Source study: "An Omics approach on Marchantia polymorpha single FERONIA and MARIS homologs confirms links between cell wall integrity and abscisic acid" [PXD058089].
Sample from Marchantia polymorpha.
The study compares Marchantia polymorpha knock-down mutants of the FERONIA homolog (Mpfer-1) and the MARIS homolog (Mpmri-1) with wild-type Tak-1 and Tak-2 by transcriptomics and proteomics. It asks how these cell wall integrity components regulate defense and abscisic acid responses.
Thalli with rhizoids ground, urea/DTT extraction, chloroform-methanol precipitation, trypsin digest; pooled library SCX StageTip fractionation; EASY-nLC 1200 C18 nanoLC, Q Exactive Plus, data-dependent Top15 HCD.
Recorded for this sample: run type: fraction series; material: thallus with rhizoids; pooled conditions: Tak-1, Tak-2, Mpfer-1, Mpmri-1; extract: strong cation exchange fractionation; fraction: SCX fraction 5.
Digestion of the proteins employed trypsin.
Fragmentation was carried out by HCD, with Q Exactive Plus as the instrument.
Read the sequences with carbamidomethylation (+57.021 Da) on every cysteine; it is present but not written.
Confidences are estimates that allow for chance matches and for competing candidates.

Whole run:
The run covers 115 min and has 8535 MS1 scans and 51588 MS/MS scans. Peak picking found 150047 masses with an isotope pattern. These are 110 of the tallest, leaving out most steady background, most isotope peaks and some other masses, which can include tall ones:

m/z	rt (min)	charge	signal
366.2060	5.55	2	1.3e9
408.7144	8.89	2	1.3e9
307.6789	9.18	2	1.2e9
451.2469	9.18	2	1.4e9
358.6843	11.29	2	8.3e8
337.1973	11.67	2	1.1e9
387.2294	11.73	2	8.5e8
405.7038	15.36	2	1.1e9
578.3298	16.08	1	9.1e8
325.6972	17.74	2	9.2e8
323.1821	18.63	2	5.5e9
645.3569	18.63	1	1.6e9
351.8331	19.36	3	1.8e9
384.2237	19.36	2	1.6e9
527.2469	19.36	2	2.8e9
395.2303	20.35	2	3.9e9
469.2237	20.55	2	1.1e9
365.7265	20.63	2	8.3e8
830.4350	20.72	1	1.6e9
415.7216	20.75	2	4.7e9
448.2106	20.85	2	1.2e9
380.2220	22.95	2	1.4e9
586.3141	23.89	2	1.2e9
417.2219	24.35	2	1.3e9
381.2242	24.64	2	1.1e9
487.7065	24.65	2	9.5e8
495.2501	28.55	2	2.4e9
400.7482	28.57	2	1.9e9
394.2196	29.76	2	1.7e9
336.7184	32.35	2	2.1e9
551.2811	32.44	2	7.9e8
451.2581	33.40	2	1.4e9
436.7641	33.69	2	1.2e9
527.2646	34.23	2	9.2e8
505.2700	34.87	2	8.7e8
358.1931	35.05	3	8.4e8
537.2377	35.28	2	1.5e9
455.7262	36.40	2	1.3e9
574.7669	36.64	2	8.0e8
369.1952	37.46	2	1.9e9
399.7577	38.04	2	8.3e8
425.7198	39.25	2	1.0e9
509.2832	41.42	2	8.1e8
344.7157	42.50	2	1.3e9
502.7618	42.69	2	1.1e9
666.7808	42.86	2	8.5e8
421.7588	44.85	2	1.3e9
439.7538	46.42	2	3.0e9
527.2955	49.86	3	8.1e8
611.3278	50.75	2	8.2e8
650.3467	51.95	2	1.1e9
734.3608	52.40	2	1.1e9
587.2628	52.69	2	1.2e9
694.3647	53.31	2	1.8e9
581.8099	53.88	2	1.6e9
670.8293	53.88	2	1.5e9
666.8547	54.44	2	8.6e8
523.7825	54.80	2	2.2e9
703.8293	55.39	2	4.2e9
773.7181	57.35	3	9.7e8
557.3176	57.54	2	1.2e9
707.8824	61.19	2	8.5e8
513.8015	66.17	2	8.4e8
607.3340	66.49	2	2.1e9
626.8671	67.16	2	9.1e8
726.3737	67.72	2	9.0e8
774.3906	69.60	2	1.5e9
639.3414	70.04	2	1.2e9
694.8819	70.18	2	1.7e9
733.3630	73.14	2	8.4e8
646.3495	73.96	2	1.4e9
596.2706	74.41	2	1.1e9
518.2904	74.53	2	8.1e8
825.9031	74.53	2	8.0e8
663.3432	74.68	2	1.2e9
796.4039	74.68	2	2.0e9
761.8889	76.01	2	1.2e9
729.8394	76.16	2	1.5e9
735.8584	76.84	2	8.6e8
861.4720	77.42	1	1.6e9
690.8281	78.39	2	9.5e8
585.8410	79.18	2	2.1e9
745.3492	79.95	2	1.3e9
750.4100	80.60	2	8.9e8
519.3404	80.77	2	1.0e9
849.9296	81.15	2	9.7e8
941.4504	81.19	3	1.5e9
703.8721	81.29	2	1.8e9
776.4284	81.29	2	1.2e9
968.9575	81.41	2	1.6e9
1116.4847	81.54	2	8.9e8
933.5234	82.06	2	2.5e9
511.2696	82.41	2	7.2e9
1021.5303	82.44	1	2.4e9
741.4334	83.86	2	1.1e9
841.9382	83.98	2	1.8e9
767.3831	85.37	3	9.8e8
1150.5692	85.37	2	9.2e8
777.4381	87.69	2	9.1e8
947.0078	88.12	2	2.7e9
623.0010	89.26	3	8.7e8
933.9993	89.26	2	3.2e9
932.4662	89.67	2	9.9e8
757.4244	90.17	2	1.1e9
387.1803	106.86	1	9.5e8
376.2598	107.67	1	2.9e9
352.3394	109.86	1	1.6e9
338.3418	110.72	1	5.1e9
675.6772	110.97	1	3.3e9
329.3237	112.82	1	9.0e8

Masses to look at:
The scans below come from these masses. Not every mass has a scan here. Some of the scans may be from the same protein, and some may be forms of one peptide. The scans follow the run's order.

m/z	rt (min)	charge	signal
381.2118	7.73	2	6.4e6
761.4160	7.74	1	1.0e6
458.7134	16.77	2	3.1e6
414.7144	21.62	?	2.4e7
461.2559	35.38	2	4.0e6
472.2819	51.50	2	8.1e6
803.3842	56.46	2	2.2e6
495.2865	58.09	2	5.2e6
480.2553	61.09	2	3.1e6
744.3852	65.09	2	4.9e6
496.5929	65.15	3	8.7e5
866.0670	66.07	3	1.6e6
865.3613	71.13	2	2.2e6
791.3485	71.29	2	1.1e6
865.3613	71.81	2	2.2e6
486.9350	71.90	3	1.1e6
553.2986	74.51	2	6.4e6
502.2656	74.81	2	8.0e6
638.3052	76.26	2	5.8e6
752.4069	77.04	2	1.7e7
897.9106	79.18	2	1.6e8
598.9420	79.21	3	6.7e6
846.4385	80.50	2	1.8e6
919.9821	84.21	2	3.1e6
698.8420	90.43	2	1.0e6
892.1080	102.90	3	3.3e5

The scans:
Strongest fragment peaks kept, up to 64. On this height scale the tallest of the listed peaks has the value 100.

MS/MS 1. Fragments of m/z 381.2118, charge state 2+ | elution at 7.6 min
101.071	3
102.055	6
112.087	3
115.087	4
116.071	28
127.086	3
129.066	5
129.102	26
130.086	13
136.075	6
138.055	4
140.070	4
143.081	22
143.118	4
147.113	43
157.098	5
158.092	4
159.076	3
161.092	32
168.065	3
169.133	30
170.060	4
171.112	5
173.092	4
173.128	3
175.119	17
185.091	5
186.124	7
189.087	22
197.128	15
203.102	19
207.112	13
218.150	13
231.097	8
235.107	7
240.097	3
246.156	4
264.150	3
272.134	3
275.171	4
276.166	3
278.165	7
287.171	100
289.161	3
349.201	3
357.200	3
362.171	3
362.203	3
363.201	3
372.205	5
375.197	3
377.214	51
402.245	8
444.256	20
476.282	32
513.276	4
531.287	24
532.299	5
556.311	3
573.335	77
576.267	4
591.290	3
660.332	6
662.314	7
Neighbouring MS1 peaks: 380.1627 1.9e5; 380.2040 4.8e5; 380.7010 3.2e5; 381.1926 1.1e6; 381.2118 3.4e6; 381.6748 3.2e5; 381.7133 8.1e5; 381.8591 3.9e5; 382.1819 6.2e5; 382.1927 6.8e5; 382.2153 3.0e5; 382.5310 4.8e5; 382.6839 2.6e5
Ion assignments:
175.119 → y1
276.166 → y2
377.214 → y3
476.282 → y4
573.335 → y5
287.171 → y5(2+)
189.087 → b2
158.092 → y1-NH3
556.311 → y5-NH3
278.165 → y5-H2O(2+)
161.092 → a2
372.205 → precursor-H2O(2+)
169.133 → internal-PV-CO
185.091 → internal-TT-H2O
197.128 → internal-PV
203.102 → internal-TT
112.087 → immonium R-NH3
Candidate: STPVTTR (high)
Protein: methylmalonate-semialdehyde dehydrogenase (CoA acylating) (AXG93_4625s1120, A0A176VVT7)

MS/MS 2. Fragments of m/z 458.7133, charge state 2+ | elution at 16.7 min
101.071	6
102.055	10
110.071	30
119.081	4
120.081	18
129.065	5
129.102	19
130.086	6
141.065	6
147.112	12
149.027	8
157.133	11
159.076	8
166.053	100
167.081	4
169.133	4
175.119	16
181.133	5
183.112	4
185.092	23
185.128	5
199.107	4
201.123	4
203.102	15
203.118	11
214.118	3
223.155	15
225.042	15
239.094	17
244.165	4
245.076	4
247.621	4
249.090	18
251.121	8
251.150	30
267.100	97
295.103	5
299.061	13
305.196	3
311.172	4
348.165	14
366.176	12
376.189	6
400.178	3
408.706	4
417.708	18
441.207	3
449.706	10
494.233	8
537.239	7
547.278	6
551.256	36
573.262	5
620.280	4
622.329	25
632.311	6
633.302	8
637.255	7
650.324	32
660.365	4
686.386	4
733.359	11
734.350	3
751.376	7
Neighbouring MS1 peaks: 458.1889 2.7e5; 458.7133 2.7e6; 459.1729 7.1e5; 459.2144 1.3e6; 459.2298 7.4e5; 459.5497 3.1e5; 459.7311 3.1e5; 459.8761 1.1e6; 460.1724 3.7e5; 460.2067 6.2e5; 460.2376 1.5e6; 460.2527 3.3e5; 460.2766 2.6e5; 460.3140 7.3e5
Ion assignments:
166.053 → y1
267.100 → y2
251.150 → b2
366.176 → b3
494.233 → b4
247.621 → b4(2+)
551.256 → b5
650.324 → b6
751.376 → b7
376.189 → b7(2+)
102.055 → y1-CH4SO
203.102 → y2-CH4SO
249.090 → y2-H2O
348.165 → b3-H2O
632.311 → b6-H2O
633.302 → b6-NH3
733.359 → b7-H2O
734.350 → b7-NH3
223.155 → a2
622.329 → a6
449.706 → precursor-H2O(2+)
183.112 → internal-VT-H2O
201.123 → internal-VT
101.071 → immonium Q
110.071 → immonium H
Candidate: HLDQGVTM[Oxidation] (very high)
Protein: methylmalonate-semialdehyde dehydrogenase (CoA acylating) (AXG93_4625s1120, A0A176VVT7)

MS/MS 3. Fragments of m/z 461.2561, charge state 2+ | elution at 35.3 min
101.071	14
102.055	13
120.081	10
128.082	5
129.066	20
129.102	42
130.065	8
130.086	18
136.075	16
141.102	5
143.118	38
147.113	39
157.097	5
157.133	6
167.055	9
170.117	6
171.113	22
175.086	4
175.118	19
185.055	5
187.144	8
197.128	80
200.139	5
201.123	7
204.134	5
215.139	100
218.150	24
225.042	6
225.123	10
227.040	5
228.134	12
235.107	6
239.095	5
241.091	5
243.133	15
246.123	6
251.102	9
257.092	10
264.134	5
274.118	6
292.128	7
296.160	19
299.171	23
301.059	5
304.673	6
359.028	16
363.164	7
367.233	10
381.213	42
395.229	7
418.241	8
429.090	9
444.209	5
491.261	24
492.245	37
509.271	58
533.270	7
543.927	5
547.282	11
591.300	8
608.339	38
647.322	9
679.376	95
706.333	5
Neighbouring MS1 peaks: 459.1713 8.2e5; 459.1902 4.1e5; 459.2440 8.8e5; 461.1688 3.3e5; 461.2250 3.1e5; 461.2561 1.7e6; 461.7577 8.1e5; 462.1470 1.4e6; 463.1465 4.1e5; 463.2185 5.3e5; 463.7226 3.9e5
Ion assignments:
147.113 → y1
218.150 → y2
381.213 → y3
509.271 → y4
608.339 → y5
304.673 → y5(2+)
679.376 → y6
243.133 → b2
129.102 → y1-H2O
130.086 → y1-NH3
200.139 → y2-H2O
201.123 → y2-NH3
491.261 → y4-H2O
492.245 → y4-NH3
225.123 → b2-H2O
296.160 → b3-H2O
395.229 → b4-H2O
102.055 → a1
215.139 → a2
143.118 → internal-AV-CO
171.113 → internal-AV
228.134 → internal-VQ
235.107 → internal-YA
264.134 → internal-QY-CO
292.128 → internal-QY
299.171 → internal-AVQ
363.164 → internal-QYA
101.071 → immonium Q
136.075 → immonium Y
Candidate: EIAVQYAK (very high)
Protein: a variant or close relative of RRM domain-containing protein (Mp_3g01600, A0AAF6AWD2)

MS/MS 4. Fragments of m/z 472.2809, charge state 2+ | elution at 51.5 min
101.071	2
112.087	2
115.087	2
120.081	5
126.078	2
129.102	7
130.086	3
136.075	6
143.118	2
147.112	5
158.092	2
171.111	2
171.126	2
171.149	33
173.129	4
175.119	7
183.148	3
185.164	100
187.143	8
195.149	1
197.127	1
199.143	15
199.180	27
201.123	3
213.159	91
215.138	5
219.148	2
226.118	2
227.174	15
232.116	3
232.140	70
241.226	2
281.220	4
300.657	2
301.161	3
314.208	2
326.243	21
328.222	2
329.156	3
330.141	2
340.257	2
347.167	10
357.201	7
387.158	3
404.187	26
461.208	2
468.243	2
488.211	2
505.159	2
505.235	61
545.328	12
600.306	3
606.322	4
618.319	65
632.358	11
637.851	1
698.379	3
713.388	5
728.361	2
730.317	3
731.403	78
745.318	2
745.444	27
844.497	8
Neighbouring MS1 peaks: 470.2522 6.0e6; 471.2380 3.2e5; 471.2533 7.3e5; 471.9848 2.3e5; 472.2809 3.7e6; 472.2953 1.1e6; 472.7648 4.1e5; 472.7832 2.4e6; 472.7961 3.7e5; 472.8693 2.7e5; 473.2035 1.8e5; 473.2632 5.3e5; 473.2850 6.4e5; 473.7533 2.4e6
Ion assignments:
175.119 → y1
232.140 → y2
347.167 → y3
404.187 → y4
505.235 → y5
618.319 → y6
731.403 → y7
213.159 → b2
326.243 → b3
158.092 → y1-NH3
329.156 → y3-H2O
330.141 → y3-NH3
387.158 → y4-NH3
488.211 → y5-NH3
600.306 → y6-H2O
300.657 → y6-H2O(2+)
713.388 → y7-H2O
357.201 → y7-H2O(2+)
195.149 → b2-H2O
185.164 → a2
187.143 → internal-LT-CO
197.127 → internal-LT-H2O
199.180 → internal-II-CO
215.138 → internal-LT
227.174 → internal-II
328.222 → internal-ILT
340.257 → internal-IIL
112.087 → immonium R-NH3
Candidate: VIILTGN[Deamidated]GR (very high)
Protein: Enoyl-CoA hydratase (AXG93_3545s1120, A0A176VW16)

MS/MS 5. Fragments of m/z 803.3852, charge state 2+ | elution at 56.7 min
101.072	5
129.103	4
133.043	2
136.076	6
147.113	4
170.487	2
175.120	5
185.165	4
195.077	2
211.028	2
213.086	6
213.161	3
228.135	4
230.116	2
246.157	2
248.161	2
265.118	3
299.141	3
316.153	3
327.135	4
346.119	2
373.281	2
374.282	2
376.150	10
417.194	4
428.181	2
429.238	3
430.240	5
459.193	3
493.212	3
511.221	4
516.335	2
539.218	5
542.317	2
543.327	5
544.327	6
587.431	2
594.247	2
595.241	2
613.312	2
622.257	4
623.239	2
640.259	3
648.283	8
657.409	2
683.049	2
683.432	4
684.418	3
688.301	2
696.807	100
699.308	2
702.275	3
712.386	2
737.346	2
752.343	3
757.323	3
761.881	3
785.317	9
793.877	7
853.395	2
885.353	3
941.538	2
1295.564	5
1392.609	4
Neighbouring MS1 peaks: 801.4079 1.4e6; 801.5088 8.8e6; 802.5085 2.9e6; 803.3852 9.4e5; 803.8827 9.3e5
Ion assignments: nothing assigned
Candidate: none found

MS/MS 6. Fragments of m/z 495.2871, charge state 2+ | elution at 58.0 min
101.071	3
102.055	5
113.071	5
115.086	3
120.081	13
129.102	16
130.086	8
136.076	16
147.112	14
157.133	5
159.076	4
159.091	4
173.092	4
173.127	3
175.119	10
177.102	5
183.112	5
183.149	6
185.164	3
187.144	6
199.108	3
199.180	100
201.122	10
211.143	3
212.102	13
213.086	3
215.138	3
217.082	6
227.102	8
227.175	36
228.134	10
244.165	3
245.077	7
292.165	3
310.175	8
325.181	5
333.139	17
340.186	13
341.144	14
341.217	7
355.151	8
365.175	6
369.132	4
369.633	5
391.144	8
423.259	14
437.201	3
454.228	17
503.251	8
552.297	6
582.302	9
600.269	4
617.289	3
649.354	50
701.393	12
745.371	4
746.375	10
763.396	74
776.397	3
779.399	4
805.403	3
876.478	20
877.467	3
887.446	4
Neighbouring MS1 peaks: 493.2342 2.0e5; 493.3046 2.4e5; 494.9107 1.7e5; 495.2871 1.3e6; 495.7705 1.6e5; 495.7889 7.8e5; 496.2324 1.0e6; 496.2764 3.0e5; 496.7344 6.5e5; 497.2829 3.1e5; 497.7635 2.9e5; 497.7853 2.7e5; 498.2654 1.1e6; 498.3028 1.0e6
Ion assignments:
147.112 → y1
310.175 → y2
423.259 → y3
552.297 → y4
649.354 → y5
325.181 → y5(2+)
763.396 → y6
876.478 → y7
227.175 → b2
341.217 → b3
129.102 → y1-H2O
130.086 → y1-NH3
292.165 → y2-H2O
746.375 → y6-NH3
199.180 → a2
199.108 → internal-PE-CO
212.102 → internal-NP
227.102 → internal-PE
228.134 → internal-LN
340.186 → internal-PEL
341.144 → internal-NPE
454.228 → internal-LNPE
503.251 → internal-PELY
102.055 → immonium E
136.076 → immonium Y
Candidate: LLNPELYK (very high)
Protein: Terpene synthase-like protein (MTPSL7, A0A1L5YKS5)

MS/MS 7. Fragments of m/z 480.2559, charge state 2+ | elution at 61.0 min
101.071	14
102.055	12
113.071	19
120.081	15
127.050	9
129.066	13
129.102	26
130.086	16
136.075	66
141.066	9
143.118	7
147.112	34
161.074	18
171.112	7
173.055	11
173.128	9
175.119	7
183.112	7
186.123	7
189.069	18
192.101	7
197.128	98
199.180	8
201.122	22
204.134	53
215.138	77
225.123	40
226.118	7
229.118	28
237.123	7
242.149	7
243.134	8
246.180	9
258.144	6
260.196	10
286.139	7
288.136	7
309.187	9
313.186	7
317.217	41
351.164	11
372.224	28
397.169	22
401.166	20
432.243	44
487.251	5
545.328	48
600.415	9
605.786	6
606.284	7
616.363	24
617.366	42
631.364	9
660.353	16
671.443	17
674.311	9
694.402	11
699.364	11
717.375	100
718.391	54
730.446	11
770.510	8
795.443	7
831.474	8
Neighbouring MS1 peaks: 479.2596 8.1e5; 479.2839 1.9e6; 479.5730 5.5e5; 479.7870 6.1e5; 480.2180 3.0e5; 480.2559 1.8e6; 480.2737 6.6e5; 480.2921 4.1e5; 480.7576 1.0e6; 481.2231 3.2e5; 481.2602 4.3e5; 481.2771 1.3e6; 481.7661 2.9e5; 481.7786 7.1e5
Ion assignments:
147.112 → y1
204.134 → y2
317.217 → y3
432.243 → y4
545.328 → y5
660.353 → y6
717.375 → y7
243.134 → b2
129.102 → y1-H2O
130.086 → y1-NH3
186.123 → y2-H2O
699.364 → y7-H2O
225.123 → b2-H2O
397.169 → b4-H2O
102.055 → a1
215.138 → a2
286.139 → internal-LGD
401.166 → internal-GDLD
Candidate: ELGDLDLGK (very high)
Protein: Uncharacterized protein (AXG93_4461s1170, A0A176WPU4)

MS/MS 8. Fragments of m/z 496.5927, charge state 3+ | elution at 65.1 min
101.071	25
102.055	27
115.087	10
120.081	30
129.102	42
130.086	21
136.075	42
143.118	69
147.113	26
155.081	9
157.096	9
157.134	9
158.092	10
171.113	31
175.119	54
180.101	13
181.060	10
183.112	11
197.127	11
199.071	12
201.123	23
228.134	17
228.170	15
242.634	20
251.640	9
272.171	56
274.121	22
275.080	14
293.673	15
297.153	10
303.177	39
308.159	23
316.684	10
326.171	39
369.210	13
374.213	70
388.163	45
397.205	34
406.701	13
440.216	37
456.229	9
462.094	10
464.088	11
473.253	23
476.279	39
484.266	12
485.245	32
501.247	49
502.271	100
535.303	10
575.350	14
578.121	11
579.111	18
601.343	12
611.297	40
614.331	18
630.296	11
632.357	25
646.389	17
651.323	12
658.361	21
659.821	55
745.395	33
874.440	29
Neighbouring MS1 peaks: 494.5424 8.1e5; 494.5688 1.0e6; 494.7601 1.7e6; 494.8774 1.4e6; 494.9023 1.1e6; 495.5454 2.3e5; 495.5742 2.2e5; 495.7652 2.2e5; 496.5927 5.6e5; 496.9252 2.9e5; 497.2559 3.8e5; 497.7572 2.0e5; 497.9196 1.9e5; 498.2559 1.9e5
Ion assignments:
175.119 → y1
303.177 → y3
374.213 → y4
502.271 → y5
251.640 → y5(2+)
601.343 → y6
658.361 → y7
745.395 → y8
874.440 → y9
274.121 → b2
388.163 → b3
501.247 → b4
614.331 → b5
158.092 → y1-NH3
485.245 → y5-NH3
473.253 → a4
101.071 → immonium Q
102.055 → immonium E
Candidate: ICNLIESGVQAGAR (very high)
Protein: methylmalonate-semialdehyde dehydrogenase (CoA acylating) (AXG93_4625s1120, A0A176VVT7)

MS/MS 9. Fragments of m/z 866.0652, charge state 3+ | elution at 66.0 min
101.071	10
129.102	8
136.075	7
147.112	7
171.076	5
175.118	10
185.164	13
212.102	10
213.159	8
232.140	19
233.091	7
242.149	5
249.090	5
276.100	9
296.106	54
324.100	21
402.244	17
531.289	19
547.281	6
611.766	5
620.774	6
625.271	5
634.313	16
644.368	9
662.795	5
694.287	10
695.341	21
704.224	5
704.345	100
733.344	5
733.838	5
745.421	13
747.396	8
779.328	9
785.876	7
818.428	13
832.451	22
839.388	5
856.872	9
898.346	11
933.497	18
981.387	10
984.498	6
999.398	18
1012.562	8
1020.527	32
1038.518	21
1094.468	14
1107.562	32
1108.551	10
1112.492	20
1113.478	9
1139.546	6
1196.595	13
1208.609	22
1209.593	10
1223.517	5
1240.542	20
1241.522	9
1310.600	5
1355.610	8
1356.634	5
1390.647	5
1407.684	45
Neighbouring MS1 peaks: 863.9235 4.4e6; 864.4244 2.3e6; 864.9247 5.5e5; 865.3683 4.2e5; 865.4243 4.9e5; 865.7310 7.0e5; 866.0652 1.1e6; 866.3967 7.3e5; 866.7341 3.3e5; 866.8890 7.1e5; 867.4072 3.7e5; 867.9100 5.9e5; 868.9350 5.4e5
Ion assignments:
175.118 → y1
232.140 → y2
402.244 → y4
531.289 → y5
644.368 → y6
745.421 → y7
832.451 → y8
933.497 → y9
1020.527 → y10
1107.562 → y11
1208.609 → y12
898.346 → b9
999.398 → b10
1112.492 → b11
1240.542 → b12
620.774 → b12(2+)
694.287 → b13(2+)
733.344 → y14-H2O(2+)
733.838 → y14-NH3(2+)
981.387 → b10-H2O
1094.468 → b11-H2O
1223.517 → b12-NH3
611.766 → b12-H2O(2+)
779.328 → b15-H2O(2+)
101.071 → immonium Q
Candidate: ADSVDHASDTIQM[Oxidation]TSSTSTIEGLGR picked at isotope +1 (very high)
Protein: FAM91 N-terminal domain-containing protein (AXG93_4525s1110, A0A176WG77)

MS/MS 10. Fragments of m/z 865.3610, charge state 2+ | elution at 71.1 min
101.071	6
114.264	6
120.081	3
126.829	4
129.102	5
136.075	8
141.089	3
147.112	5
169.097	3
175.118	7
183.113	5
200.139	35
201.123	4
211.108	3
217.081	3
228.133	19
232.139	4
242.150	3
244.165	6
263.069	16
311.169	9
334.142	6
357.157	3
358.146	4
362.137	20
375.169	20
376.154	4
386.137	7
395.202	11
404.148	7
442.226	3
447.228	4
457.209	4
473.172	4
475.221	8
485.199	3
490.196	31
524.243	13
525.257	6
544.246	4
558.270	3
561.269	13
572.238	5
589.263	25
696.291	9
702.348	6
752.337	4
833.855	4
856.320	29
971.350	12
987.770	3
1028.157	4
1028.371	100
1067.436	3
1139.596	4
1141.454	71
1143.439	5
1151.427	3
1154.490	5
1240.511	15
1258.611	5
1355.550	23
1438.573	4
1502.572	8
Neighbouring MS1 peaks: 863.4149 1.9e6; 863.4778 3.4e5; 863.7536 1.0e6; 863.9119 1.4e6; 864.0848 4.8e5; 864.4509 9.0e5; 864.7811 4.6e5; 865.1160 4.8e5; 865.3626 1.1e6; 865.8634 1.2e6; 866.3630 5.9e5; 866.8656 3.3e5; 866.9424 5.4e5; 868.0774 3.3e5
Ion assignments:
232.139 → y2
395.202 → y3
524.243 → y4
696.291 → y6
856.320 → y7
971.350 → y8
1028.371 → y9
1141.454 → y10
1240.511 → y11
1355.550 → y12
1502.572 → y13
228.133 → b2
375.169 → b3
490.196 → b4
589.263 → b5
702.348 → b6
211.108 → b2-NH3
311.169 → b3-CH4SO
357.157 → b3-H2O
358.146 → b3-NH3
473.172 → b4-NH3
572.238 → b5-NH3
200.139 → a2
561.269 → a5
263.069 → internal-M[Oxidation]D
362.137 → internal-M[Oxidation]DV
376.154 → internal-LM[Oxidation]D
475.221 → internal-LM[Oxidation]DV
136.075 → immonium Y
Candidate: NLM[Oxidation]DVIGDCGDEYRG (very high)
Protein: NADP-dependent oxidoreductase domain-containing protein (Mp_7g03590, A0AAF6BVT6)

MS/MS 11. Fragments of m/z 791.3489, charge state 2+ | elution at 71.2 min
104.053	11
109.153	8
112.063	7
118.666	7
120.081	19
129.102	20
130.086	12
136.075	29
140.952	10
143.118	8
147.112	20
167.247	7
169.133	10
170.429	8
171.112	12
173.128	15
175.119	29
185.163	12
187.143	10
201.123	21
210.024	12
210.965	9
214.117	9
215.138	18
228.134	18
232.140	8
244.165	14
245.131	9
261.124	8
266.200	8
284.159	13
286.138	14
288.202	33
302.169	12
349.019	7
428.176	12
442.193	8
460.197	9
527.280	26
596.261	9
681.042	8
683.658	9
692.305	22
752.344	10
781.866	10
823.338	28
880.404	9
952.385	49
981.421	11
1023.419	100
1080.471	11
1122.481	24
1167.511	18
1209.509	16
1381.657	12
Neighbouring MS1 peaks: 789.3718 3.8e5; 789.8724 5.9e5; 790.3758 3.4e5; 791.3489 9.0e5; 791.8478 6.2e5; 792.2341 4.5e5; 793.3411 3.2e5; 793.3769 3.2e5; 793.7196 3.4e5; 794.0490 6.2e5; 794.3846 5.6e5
Ion assignments:
175.119 → y1
288.202 → y2
692.305 → y5
823.338 → y6
952.385 → y7
1023.419 → y8
1122.481 → y9
1209.509 → y10
171.112 → b2
286.138 → b3
460.197 → b5
596.261 → y10-H2O(2+)
442.193 → b5-H2O
143.118 → a2
104.053 → immonium M
Candidate: LGDSSVAEMCEDLR (very high)
Protein: FAM91 N-terminal domain-containing protein (AXG93_4525s1110, A0A176WG77)

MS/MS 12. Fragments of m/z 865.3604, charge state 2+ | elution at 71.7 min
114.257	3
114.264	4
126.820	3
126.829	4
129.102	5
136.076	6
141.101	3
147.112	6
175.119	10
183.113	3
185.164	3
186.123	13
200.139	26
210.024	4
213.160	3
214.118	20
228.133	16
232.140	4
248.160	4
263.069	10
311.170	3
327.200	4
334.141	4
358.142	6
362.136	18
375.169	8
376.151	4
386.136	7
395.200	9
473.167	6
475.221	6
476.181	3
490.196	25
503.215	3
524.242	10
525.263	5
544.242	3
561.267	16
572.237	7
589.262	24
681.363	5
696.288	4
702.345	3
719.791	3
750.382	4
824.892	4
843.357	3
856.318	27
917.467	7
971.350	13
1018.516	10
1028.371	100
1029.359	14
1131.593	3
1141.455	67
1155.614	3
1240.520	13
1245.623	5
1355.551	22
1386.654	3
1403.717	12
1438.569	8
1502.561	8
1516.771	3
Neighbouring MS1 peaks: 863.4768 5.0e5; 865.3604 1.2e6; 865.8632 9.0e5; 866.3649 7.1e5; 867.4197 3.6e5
The same precursor as scan 10. Recurring here: scan 10's y6, y7, y8, y9, y10, y11, y12 and y13.
Ion assignments:
232.140 → y2
395.200 → y3
524.242 → y4
696.288 → y6
856.318 → y7
971.350 → y8
1028.371 → y9
1141.455 → y10
1240.520 → y11
1355.551 → y12
1502.561 → y13
228.133 → b2
375.169 → b3
490.196 → b4
589.262 → b5
702.345 → b6
311.170 → b3-CH4SO
358.142 → b3-NH3
473.167 → b4-NH3
525.263 → b5-CH4SO
572.237 → b5-NH3
200.139 → a2
561.267 → a5
185.164 → internal-VI-CO
213.160 → internal-VI
263.069 → internal-M[Oxidation]D
362.136 → internal-M[Oxidation]DV
376.151 → internal-LM[Oxidation]D
475.221 → internal-LM[Oxidation]DV
136.076 → immonium Y
Candidate: NLM[Oxidation]DVIGDCGDEYRG (very high)
Protein: NADP-dependent oxidoreductase domain-containing protein (Mp_7g03590, A0AAF6BVT6)

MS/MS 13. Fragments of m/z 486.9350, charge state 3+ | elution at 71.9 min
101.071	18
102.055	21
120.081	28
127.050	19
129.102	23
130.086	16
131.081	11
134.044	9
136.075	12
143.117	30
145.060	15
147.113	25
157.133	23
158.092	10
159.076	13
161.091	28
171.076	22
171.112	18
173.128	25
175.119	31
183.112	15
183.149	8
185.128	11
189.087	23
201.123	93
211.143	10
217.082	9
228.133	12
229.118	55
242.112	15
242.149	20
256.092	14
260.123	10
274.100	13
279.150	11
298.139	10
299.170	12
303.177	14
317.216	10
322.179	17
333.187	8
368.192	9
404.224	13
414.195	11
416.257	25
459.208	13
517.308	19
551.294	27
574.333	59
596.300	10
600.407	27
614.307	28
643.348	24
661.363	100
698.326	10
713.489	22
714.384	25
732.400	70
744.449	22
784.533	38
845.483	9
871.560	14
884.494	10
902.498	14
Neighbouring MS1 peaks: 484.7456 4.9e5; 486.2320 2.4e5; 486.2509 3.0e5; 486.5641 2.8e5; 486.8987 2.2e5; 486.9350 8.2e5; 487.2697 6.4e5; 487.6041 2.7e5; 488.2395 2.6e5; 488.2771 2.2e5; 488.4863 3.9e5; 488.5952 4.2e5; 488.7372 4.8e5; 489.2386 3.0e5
Ion assignments:
175.119 → y1
303.177 → y2
416.257 → y3
517.308 → y4
574.333 → y5
661.363 → y6
732.400 → y7
845.483 → y8
902.498 → y9
229.118 → b2
614.307 → b6
158.092 → y1-NH3
643.348 → y6-H2O
322.179 → y6-H2O(2+)
714.384 → y7-H2O
884.494 → y9-H2O
298.139 → b3-H2O
596.300 → b6-H2O
201.123 → a2
131.081 → internal-AS-CO
143.117 → internal-GL-CO
157.133 → internal-LA-CO
159.076 → internal-AS
171.112 → internal-GL
185.128 → internal-LA
189.087 → internal-ES-CO
217.082 → internal-ES
242.149 → internal-LQ
299.170 → internal-LQG
101.071 → immonium Q
102.055 → immonium E
Candidate: VESLQGLASGTIQR (very high)
Protein: FAM91 N-terminal domain-containing protein (AXG93_4525s1110, A0A176WG77)
Apparently also in the isolation window: GSEVADSIM[Oxidation]FATGR (3+), giving b2 145.060, b3 274.100, y3 333.187, y4 404.224, y5 551.294, y6 698.326

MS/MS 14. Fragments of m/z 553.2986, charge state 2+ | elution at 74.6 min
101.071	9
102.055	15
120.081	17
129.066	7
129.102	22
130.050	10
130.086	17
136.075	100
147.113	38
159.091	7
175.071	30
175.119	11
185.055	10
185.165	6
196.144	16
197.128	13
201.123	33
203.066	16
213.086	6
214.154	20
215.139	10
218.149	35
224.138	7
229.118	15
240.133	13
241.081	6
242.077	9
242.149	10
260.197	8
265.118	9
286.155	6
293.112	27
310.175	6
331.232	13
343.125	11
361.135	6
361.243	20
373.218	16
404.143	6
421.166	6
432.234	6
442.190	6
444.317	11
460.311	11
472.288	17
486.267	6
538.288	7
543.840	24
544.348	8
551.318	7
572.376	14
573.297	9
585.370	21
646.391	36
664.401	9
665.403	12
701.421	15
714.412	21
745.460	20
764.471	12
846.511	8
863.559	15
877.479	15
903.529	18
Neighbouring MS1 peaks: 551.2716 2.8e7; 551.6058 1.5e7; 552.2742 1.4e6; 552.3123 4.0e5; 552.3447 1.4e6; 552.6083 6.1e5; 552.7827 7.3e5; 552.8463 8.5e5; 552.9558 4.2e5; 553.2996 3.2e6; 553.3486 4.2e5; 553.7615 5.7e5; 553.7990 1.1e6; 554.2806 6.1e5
Ion assignments:
147.113 → y1
260.197 → y2
361.243 → y3
460.311 → y4
646.391 → y5
745.460 → y6
846.511 → y7
903.529 → y8
203.066 → b2
361.135 → b4
129.102 → y1-H2O
130.086 → y1-NH3
185.055 → b2-H2O
242.077 → b3-H2O
343.125 → b4-H2O
442.190 → b5-H2O
175.071 → a2
486.267 → internal-TVWV
159.091 → immonium W
Candidate: DSGTVWVTLK (very high)
Protein: Signal recognition particle 14 kDa protein (AXG93_4642s1030, A0A176VYC3)

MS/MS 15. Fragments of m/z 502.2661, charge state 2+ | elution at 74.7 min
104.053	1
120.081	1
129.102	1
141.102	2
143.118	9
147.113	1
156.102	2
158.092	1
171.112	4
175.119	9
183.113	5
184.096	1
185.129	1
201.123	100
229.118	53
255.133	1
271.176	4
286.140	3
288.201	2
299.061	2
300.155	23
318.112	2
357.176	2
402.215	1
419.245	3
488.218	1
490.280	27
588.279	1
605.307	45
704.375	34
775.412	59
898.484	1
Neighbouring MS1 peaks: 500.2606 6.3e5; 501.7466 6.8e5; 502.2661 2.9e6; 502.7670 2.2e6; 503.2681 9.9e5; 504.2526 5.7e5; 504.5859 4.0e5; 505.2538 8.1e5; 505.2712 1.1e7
Ion assignments:
175.119 → y1
288.201 → y2
419.245 → y3
490.280 → y4
605.307 → y5
704.375 → y6
775.412 → y7
229.118 → b2
300.155 → b3
158.092 → y1-NH3
271.176 → y2-NH3
402.215 → y3-NH3
588.279 → y5-NH3
201.123 → a2
143.118 → internal-AV-CO
171.112 → internal-AV
185.129 → internal-LA
286.140 → internal-AVD
318.112 → internal-DAM
357.176 → internal-AVDA
104.053 → immonium M
Candidate: DLAVDAMIR (very high)
Protein: NADP-dependent oxidoreductase domain-containing protein (Mp_7g03590, A0AAF6BVT6)

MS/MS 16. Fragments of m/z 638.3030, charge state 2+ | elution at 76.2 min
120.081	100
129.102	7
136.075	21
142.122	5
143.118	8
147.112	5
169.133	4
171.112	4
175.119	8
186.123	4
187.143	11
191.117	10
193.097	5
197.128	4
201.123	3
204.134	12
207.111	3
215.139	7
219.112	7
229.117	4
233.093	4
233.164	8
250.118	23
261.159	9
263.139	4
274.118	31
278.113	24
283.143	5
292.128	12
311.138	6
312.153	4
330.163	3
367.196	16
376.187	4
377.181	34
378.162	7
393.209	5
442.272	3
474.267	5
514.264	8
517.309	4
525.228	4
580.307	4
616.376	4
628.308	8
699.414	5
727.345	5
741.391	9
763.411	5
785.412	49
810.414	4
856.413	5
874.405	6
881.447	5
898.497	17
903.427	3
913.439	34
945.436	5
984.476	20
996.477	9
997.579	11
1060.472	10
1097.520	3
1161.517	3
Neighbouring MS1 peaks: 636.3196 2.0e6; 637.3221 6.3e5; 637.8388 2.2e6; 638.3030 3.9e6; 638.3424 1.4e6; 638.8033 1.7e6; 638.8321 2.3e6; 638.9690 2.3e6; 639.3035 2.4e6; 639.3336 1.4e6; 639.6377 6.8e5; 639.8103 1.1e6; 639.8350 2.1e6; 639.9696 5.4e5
Ion assignments:
147.112 → y1
204.134 → y2
367.196 → y3
514.264 → y4
628.308 → y5
741.391 → y6
856.413 → y7
913.439 → y8
984.476 → y9
292.128 → b3
129.102 → y1-H2O
186.123 → y2-H2O
274.118 → b3-H2O
191.117 → internal-FA-CO
201.123 → internal-DL-CO
219.112 → internal-FA
229.117 → internal-DL
283.143 → internal-FY-CO
311.138 → internal-FY
120.081 → immonium F
136.075 → immonium Y
Candidate: GSFAGDLNFYGK (very high)
Protein: methylmalonate-semialdehyde dehydrogenase (CoA acylating) (AXG93_4625s1120, A0A176VVT7)
Apparently also in the isolation window: NYVIPVDEIGR (2+), giving y1 175.119, b2 278.113, b3 377.181, y4 474.267, y7 785.412, y8 898.497

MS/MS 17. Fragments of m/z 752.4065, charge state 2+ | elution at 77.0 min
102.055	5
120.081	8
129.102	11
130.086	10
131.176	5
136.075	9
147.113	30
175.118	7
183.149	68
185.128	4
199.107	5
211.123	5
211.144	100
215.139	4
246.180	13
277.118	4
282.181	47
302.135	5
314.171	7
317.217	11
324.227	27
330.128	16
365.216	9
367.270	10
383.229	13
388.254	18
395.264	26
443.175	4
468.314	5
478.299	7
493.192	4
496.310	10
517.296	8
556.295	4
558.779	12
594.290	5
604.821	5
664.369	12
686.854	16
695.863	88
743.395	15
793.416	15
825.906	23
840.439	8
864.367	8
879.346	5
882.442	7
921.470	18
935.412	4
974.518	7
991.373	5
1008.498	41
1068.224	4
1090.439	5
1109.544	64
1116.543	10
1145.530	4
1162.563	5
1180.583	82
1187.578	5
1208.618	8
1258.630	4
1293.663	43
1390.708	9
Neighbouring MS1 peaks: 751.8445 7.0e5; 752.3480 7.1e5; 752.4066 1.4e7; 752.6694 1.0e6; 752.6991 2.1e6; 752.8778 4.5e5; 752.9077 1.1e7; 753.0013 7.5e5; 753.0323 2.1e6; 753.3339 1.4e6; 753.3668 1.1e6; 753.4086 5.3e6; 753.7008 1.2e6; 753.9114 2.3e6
Ion assignments:
147.113 → y1
246.180 → y2
317.217 → y3
388.254 → y4
517.296 → y5
664.369 → y6
921.470 → y8
1008.498 → y9
1109.544 → y10
1180.583 → y11
1293.663 → y12
1390.708 → y13
695.863 → y13(2+)
211.144 → b2
324.227 → b3
395.264 → b4
496.310 → b5
840.439 → b8
1116.543 → b10
1258.630 → b12
129.102 → y1-H2O
130.086 → y1-NH3
1162.563 → y11-H2O
686.854 → y13-H2O(2+)
478.299 → b5-H2O
183.149 → a2
367.270 → a4
468.314 → a5
743.395 → precursor-H2O(2+)
185.128 → internal-LA
277.118 → internal-EF
282.181 → internal-PLA
383.229 → internal-PLAT
102.055 → immonium E
120.081 → immonium F
Candidate: LPLATSQEFEAAVK (very high)
Protein: methylmalonate-semialdehyde dehydrogenase (CoA acylating) (AXG93_4625s1120, A0A176VVT7)

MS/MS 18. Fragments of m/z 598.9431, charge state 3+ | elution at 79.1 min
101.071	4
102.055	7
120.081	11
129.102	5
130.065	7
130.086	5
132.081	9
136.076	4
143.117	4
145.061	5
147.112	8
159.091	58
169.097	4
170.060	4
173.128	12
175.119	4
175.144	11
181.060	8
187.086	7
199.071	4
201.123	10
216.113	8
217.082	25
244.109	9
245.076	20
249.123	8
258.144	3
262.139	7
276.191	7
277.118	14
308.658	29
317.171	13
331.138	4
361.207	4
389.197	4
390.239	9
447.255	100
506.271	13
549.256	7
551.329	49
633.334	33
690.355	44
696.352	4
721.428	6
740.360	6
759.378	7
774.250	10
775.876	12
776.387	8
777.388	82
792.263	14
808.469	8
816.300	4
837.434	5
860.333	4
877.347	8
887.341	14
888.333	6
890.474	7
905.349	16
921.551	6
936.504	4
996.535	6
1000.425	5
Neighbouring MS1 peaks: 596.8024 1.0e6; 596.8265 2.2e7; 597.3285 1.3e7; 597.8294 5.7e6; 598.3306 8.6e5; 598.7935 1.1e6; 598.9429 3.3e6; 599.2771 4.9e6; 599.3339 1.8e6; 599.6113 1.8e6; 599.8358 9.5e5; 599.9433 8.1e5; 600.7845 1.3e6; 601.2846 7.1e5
Ion assignments:
147.112 → y1
262.139 → y2
361.207 → y3
837.434 → y7
936.504 → y8
740.360 → y13(2+)
775.876 → y14(2+)
245.076 → b2
129.102 → y1-H2O
130.086 → y1-NH3
217.082 → a2
102.055 → immonium E
120.081 → immonium F
136.076 → immonium Y
Candidate: DEAGDSFHVAYEIVDK (high)
Protein: Uncharacterized protein (AXG93_4461s1170, A0A176WPU4)

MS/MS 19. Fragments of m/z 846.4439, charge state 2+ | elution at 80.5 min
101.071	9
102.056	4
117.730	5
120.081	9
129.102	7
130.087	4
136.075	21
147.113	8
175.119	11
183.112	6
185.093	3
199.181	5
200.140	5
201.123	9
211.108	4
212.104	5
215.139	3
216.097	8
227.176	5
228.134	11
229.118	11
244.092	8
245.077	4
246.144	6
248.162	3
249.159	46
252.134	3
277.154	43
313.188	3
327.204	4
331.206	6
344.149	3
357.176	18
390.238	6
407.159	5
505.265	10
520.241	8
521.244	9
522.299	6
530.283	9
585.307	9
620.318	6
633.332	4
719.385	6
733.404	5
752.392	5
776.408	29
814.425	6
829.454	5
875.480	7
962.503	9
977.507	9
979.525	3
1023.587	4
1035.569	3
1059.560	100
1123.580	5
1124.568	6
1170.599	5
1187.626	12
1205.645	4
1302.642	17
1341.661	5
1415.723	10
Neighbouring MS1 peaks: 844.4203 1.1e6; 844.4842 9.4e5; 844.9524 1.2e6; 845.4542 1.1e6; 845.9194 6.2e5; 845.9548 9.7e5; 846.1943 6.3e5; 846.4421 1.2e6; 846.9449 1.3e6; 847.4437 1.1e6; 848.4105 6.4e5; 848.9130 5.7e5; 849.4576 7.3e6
Ion assignments:
175.119 → y1
331.206 → y3
719.385 → y7
776.408 → y8
875.480 → y9
962.503 → y10
1059.560 → y11
530.283 → y11(2+)
1187.626 → y12
1302.642 → y13
1415.723 → y14
277.154 → b2
390.238 → b3
505.265 → b4
1170.599 → y12-NH3
585.307 → y12-H2O(2+)
249.159 → a2
185.093 → internal-PS
199.181 → internal-IL-CO
201.123 → internal-LD-CO
216.097 → internal-DQ-CO
227.176 → internal-IL
229.118 → internal-LD
244.092 → internal-DQ
357.176 → internal-LDQ
101.071 → immonium Q
136.075 → immonium Y
Candidate: YILDQPSVGGSMIGVR (very high)
Protein: NADP-dependent oxidoreductase domain-containing protein (Mp_7g03590, A0AAF6BVT6)

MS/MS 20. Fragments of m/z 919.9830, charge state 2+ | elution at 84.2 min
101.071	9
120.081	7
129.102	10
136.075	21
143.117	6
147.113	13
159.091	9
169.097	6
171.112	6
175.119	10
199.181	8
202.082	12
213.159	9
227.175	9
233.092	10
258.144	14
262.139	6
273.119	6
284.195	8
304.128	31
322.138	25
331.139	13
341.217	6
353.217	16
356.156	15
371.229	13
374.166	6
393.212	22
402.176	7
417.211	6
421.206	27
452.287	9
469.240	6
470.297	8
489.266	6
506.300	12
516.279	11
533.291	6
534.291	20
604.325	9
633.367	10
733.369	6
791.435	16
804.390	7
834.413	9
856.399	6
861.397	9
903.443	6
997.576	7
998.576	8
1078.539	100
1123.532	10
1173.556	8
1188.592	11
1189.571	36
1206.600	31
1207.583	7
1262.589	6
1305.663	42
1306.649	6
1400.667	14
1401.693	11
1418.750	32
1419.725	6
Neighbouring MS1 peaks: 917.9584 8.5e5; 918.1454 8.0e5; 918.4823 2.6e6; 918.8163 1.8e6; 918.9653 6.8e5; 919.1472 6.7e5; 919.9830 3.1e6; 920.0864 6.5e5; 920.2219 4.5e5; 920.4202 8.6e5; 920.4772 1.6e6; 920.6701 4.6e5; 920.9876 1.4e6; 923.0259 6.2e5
Ion assignments:
147.113 → y1
533.291 → y5
604.325 → y6
733.369 → y7
834.413 → y8
1078.539 → y10
1206.600 → y11
1305.663 → y12
1418.750 → y13
322.138 → b3
421.206 → b4
534.291 → b5
129.102 → y1-H2O
1188.592 → y11-H2O
1189.571 → y11-NH3
233.092 → b2-H2O
304.128 → b3-H2O
516.279 → b5-H2O
393.212 → a4
143.117 → internal-AV-CO
171.112 → internal-AV
213.159 → internal-VL
258.144 → internal-SAV
284.195 → internal-AVL
341.217 → internal-LVQ
371.229 → internal-SAVL
101.071 → immonium Q
120.081 → immonium F
136.075 → immonium Y
Candidate: YSAVLVQPFTEASLDAK (very high)
Protein: FAM91 N-terminal domain-containing protein (AXG93_4525s1110, A0A176WG77)

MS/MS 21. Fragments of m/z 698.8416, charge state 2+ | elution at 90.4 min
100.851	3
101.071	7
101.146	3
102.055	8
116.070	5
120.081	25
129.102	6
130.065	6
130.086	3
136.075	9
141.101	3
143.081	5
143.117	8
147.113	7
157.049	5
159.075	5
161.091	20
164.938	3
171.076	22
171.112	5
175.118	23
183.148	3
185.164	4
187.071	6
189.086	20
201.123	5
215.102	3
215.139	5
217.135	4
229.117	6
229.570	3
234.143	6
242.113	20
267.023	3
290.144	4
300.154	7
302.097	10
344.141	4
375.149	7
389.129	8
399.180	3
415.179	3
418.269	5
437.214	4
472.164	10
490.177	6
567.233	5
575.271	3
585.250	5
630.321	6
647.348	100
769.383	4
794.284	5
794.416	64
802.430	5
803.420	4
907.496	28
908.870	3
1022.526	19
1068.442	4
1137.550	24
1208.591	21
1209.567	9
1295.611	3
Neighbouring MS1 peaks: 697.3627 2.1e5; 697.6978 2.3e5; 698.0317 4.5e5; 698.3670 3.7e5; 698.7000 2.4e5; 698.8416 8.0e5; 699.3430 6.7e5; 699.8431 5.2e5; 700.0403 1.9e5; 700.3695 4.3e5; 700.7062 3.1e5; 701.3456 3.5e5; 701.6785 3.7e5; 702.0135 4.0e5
Ion assignments:
175.118 → y1
290.144 → y2
437.214 → y3
647.348 → y5
794.416 → y6
907.496 → y7
1022.526 → y8
1137.550 → y9
1208.591 → y10
1295.611 → y11
189.086 → b2
375.149 → b4
490.177 → b5
630.321 → y5-NH3
171.076 → b2-H2O
242.113 → b3-H2O
472.164 → b5-H2O
585.250 → b6-H2O
161.091 → a2
159.075 → internal-SA
187.071 → internal-AD
201.123 → internal-DL-CO
229.117 → internal-DL
302.097 → internal-ADD
344.141 → internal-DDL
389.129 → internal-SADD
415.179 → internal-ADDL
120.081 → immonium F
Candidate: TSADDLFPLFDR (very high)
Protein: a variant or close relative of RRM domain-containing protein (Mp_3g01600, A0AAF6AWD2)

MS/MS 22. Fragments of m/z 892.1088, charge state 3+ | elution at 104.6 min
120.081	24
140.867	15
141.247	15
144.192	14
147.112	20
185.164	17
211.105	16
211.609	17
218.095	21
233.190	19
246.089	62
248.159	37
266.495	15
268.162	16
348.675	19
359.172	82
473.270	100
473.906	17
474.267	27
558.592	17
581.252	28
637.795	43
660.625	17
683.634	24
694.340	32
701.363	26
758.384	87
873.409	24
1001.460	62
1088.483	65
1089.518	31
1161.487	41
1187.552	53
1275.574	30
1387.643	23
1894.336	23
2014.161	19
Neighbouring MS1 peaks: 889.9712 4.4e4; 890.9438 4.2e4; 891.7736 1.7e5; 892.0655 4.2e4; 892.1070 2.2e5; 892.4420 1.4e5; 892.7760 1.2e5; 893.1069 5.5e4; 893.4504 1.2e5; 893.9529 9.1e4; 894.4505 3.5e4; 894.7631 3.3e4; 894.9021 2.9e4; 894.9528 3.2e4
Ion assignments: nothing assigned
Candidate: no reliable match
Part of the spectrum fits: NMITGAAQMDGAILVVSGADGPMPQTK (3+), giving y1 147.112, b2 246.089, y2 248.159, b3 359.172, y4 473.270, y6 701.363, y7 758.384, y8 873.409

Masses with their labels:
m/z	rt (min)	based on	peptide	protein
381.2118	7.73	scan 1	STPVTTR	methylmalonate-semialdehyde dehydrogenase (CoA acylating) (A0A176VVT7)
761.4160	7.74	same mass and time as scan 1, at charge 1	STPVTTR	methylmalonate-semialdehyde dehydrogenase (CoA acylating) (A0A176VVT7)
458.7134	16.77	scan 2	HLDQGVTM[Oxidation]	methylmalonate-semialdehyde dehydrogenase (CoA acylating) (A0A176VVT7)
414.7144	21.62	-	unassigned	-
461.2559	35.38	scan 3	EIAVQYAK	a variant or close relative of RRM domain-containing protein (A0AAF6AWD2)
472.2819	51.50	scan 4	VIILTGN[Deamidated]GR	Enoyl-CoA hydratase (A0A176VW16)
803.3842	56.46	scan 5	unassigned	-
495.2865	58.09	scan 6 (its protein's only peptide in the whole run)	LLNPELYK	MTPSL7 (rests on one peptide)
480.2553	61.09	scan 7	ELGDLDLGK	Uncharacterized protein (A0A176WPU4)
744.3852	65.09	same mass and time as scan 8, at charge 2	ICNLIESGVQAGAR	methylmalonate-semialdehyde dehydrogenase (CoA acylating) (A0A176VVT7)
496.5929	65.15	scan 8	ICNLIESGVQAGAR	methylmalonate-semialdehyde dehydrogenase (CoA acylating) (A0A176VVT7)
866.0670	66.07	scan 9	ADSVDHASDTIQM[Oxidation]TSSTSTIEGLGR picked at isotope +1	FAM91 N-terminal domain-containing protein (A0A176WG77)
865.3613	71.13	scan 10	NLM[Oxidation]DVIGDCGDEYRG	NADP-dependent oxidoreductase domain-containing protein (A0AAF6BVT6)
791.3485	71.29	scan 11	LGDSSVAEMCEDLR	FAM91 N-terminal domain-containing protein (A0A176WG77)
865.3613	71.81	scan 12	NLM[Oxidation]DVIGDCGDEYRG	NADP-dependent oxidoreductase domain-containing protein (A0AAF6BVT6)
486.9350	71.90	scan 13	VESLQGLASGTIQR	FAM91 N-terminal domain-containing protein (A0A176WG77)
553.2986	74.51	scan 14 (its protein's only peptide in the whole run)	DSGTVWVTLK	Signal recognition particle 14 kDa protein (A0A176VYC3) (rests on one peptide)
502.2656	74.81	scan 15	DLAVDAMIR	NADP-dependent oxidoreductase domain-containing protein (A0AAF6BVT6)
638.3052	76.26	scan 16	GSFAGDLNFYGK	methylmalonate-semialdehyde dehydrogenase (CoA acylating) (A0A176VVT7)
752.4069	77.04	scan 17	LPLATSQEFEAAVK	methylmalonate-semialdehyde dehydrogenase (CoA acylating) (A0A176VVT7)
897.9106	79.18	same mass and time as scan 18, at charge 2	DEAGDSFHVAYEIVDK	Uncharacterized protein (A0A176WPU4)
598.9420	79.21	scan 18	DEAGDSFHVAYEIVDK	Uncharacterized protein (A0A176WPU4)
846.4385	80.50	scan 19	YILDQPSVGGSMIGVR	NADP-dependent oxidoreductase domain-containing protein (A0AAF6BVT6)
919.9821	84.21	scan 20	YSAVLVQPFTEASLDAK	FAM91 N-terminal domain-containing protein (A0A176WG77)
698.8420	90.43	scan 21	TSADDLFPLFDR	a variant or close relative of RRM domain-containing protein (A0AAF6AWD2)
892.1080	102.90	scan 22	unassigned	-

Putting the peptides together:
- Scans 1, 2, 8, 16 and 17: 5 peptides of methylmalonate-semialdehyde dehydrogenase (CoA acylating) (AXG93_4625s1120, A0A176VVT7). These scans cover residues 233-246, 257-263, 529-542, 651-662 and 680-687 of its 695 residues.
- Scans 3 and 21: 2 peptides of RRM domain-containing protein (Mp_3g01600, A0AAF6AWD2) or of its close relatives.
- Scans 7 and 18: 2 peptides of Uncharacterized protein (AXG93_4461s1170, A0A176WPU4). These scans cover residues 488-496 and 790-805 of its 1329 residues.
- Scans 9, 11, 13 and 20: 4 peptides of FAM91 N-terminal domain-containing protein (AXG93_4525s1110, A0A176WG77). These scans cover residues 401-414, 537-561, 580-593 and 710-726 of its 1020 residues.
- Scans 10, 12, 15 and 19: 3 peptides of NADP-dependent oxidoreductase domain-containing protein (Mp_7g03590, A0AAF6BVT6). These scans cover residues 90-98, 331-346 and 381-395 of its 395 residues.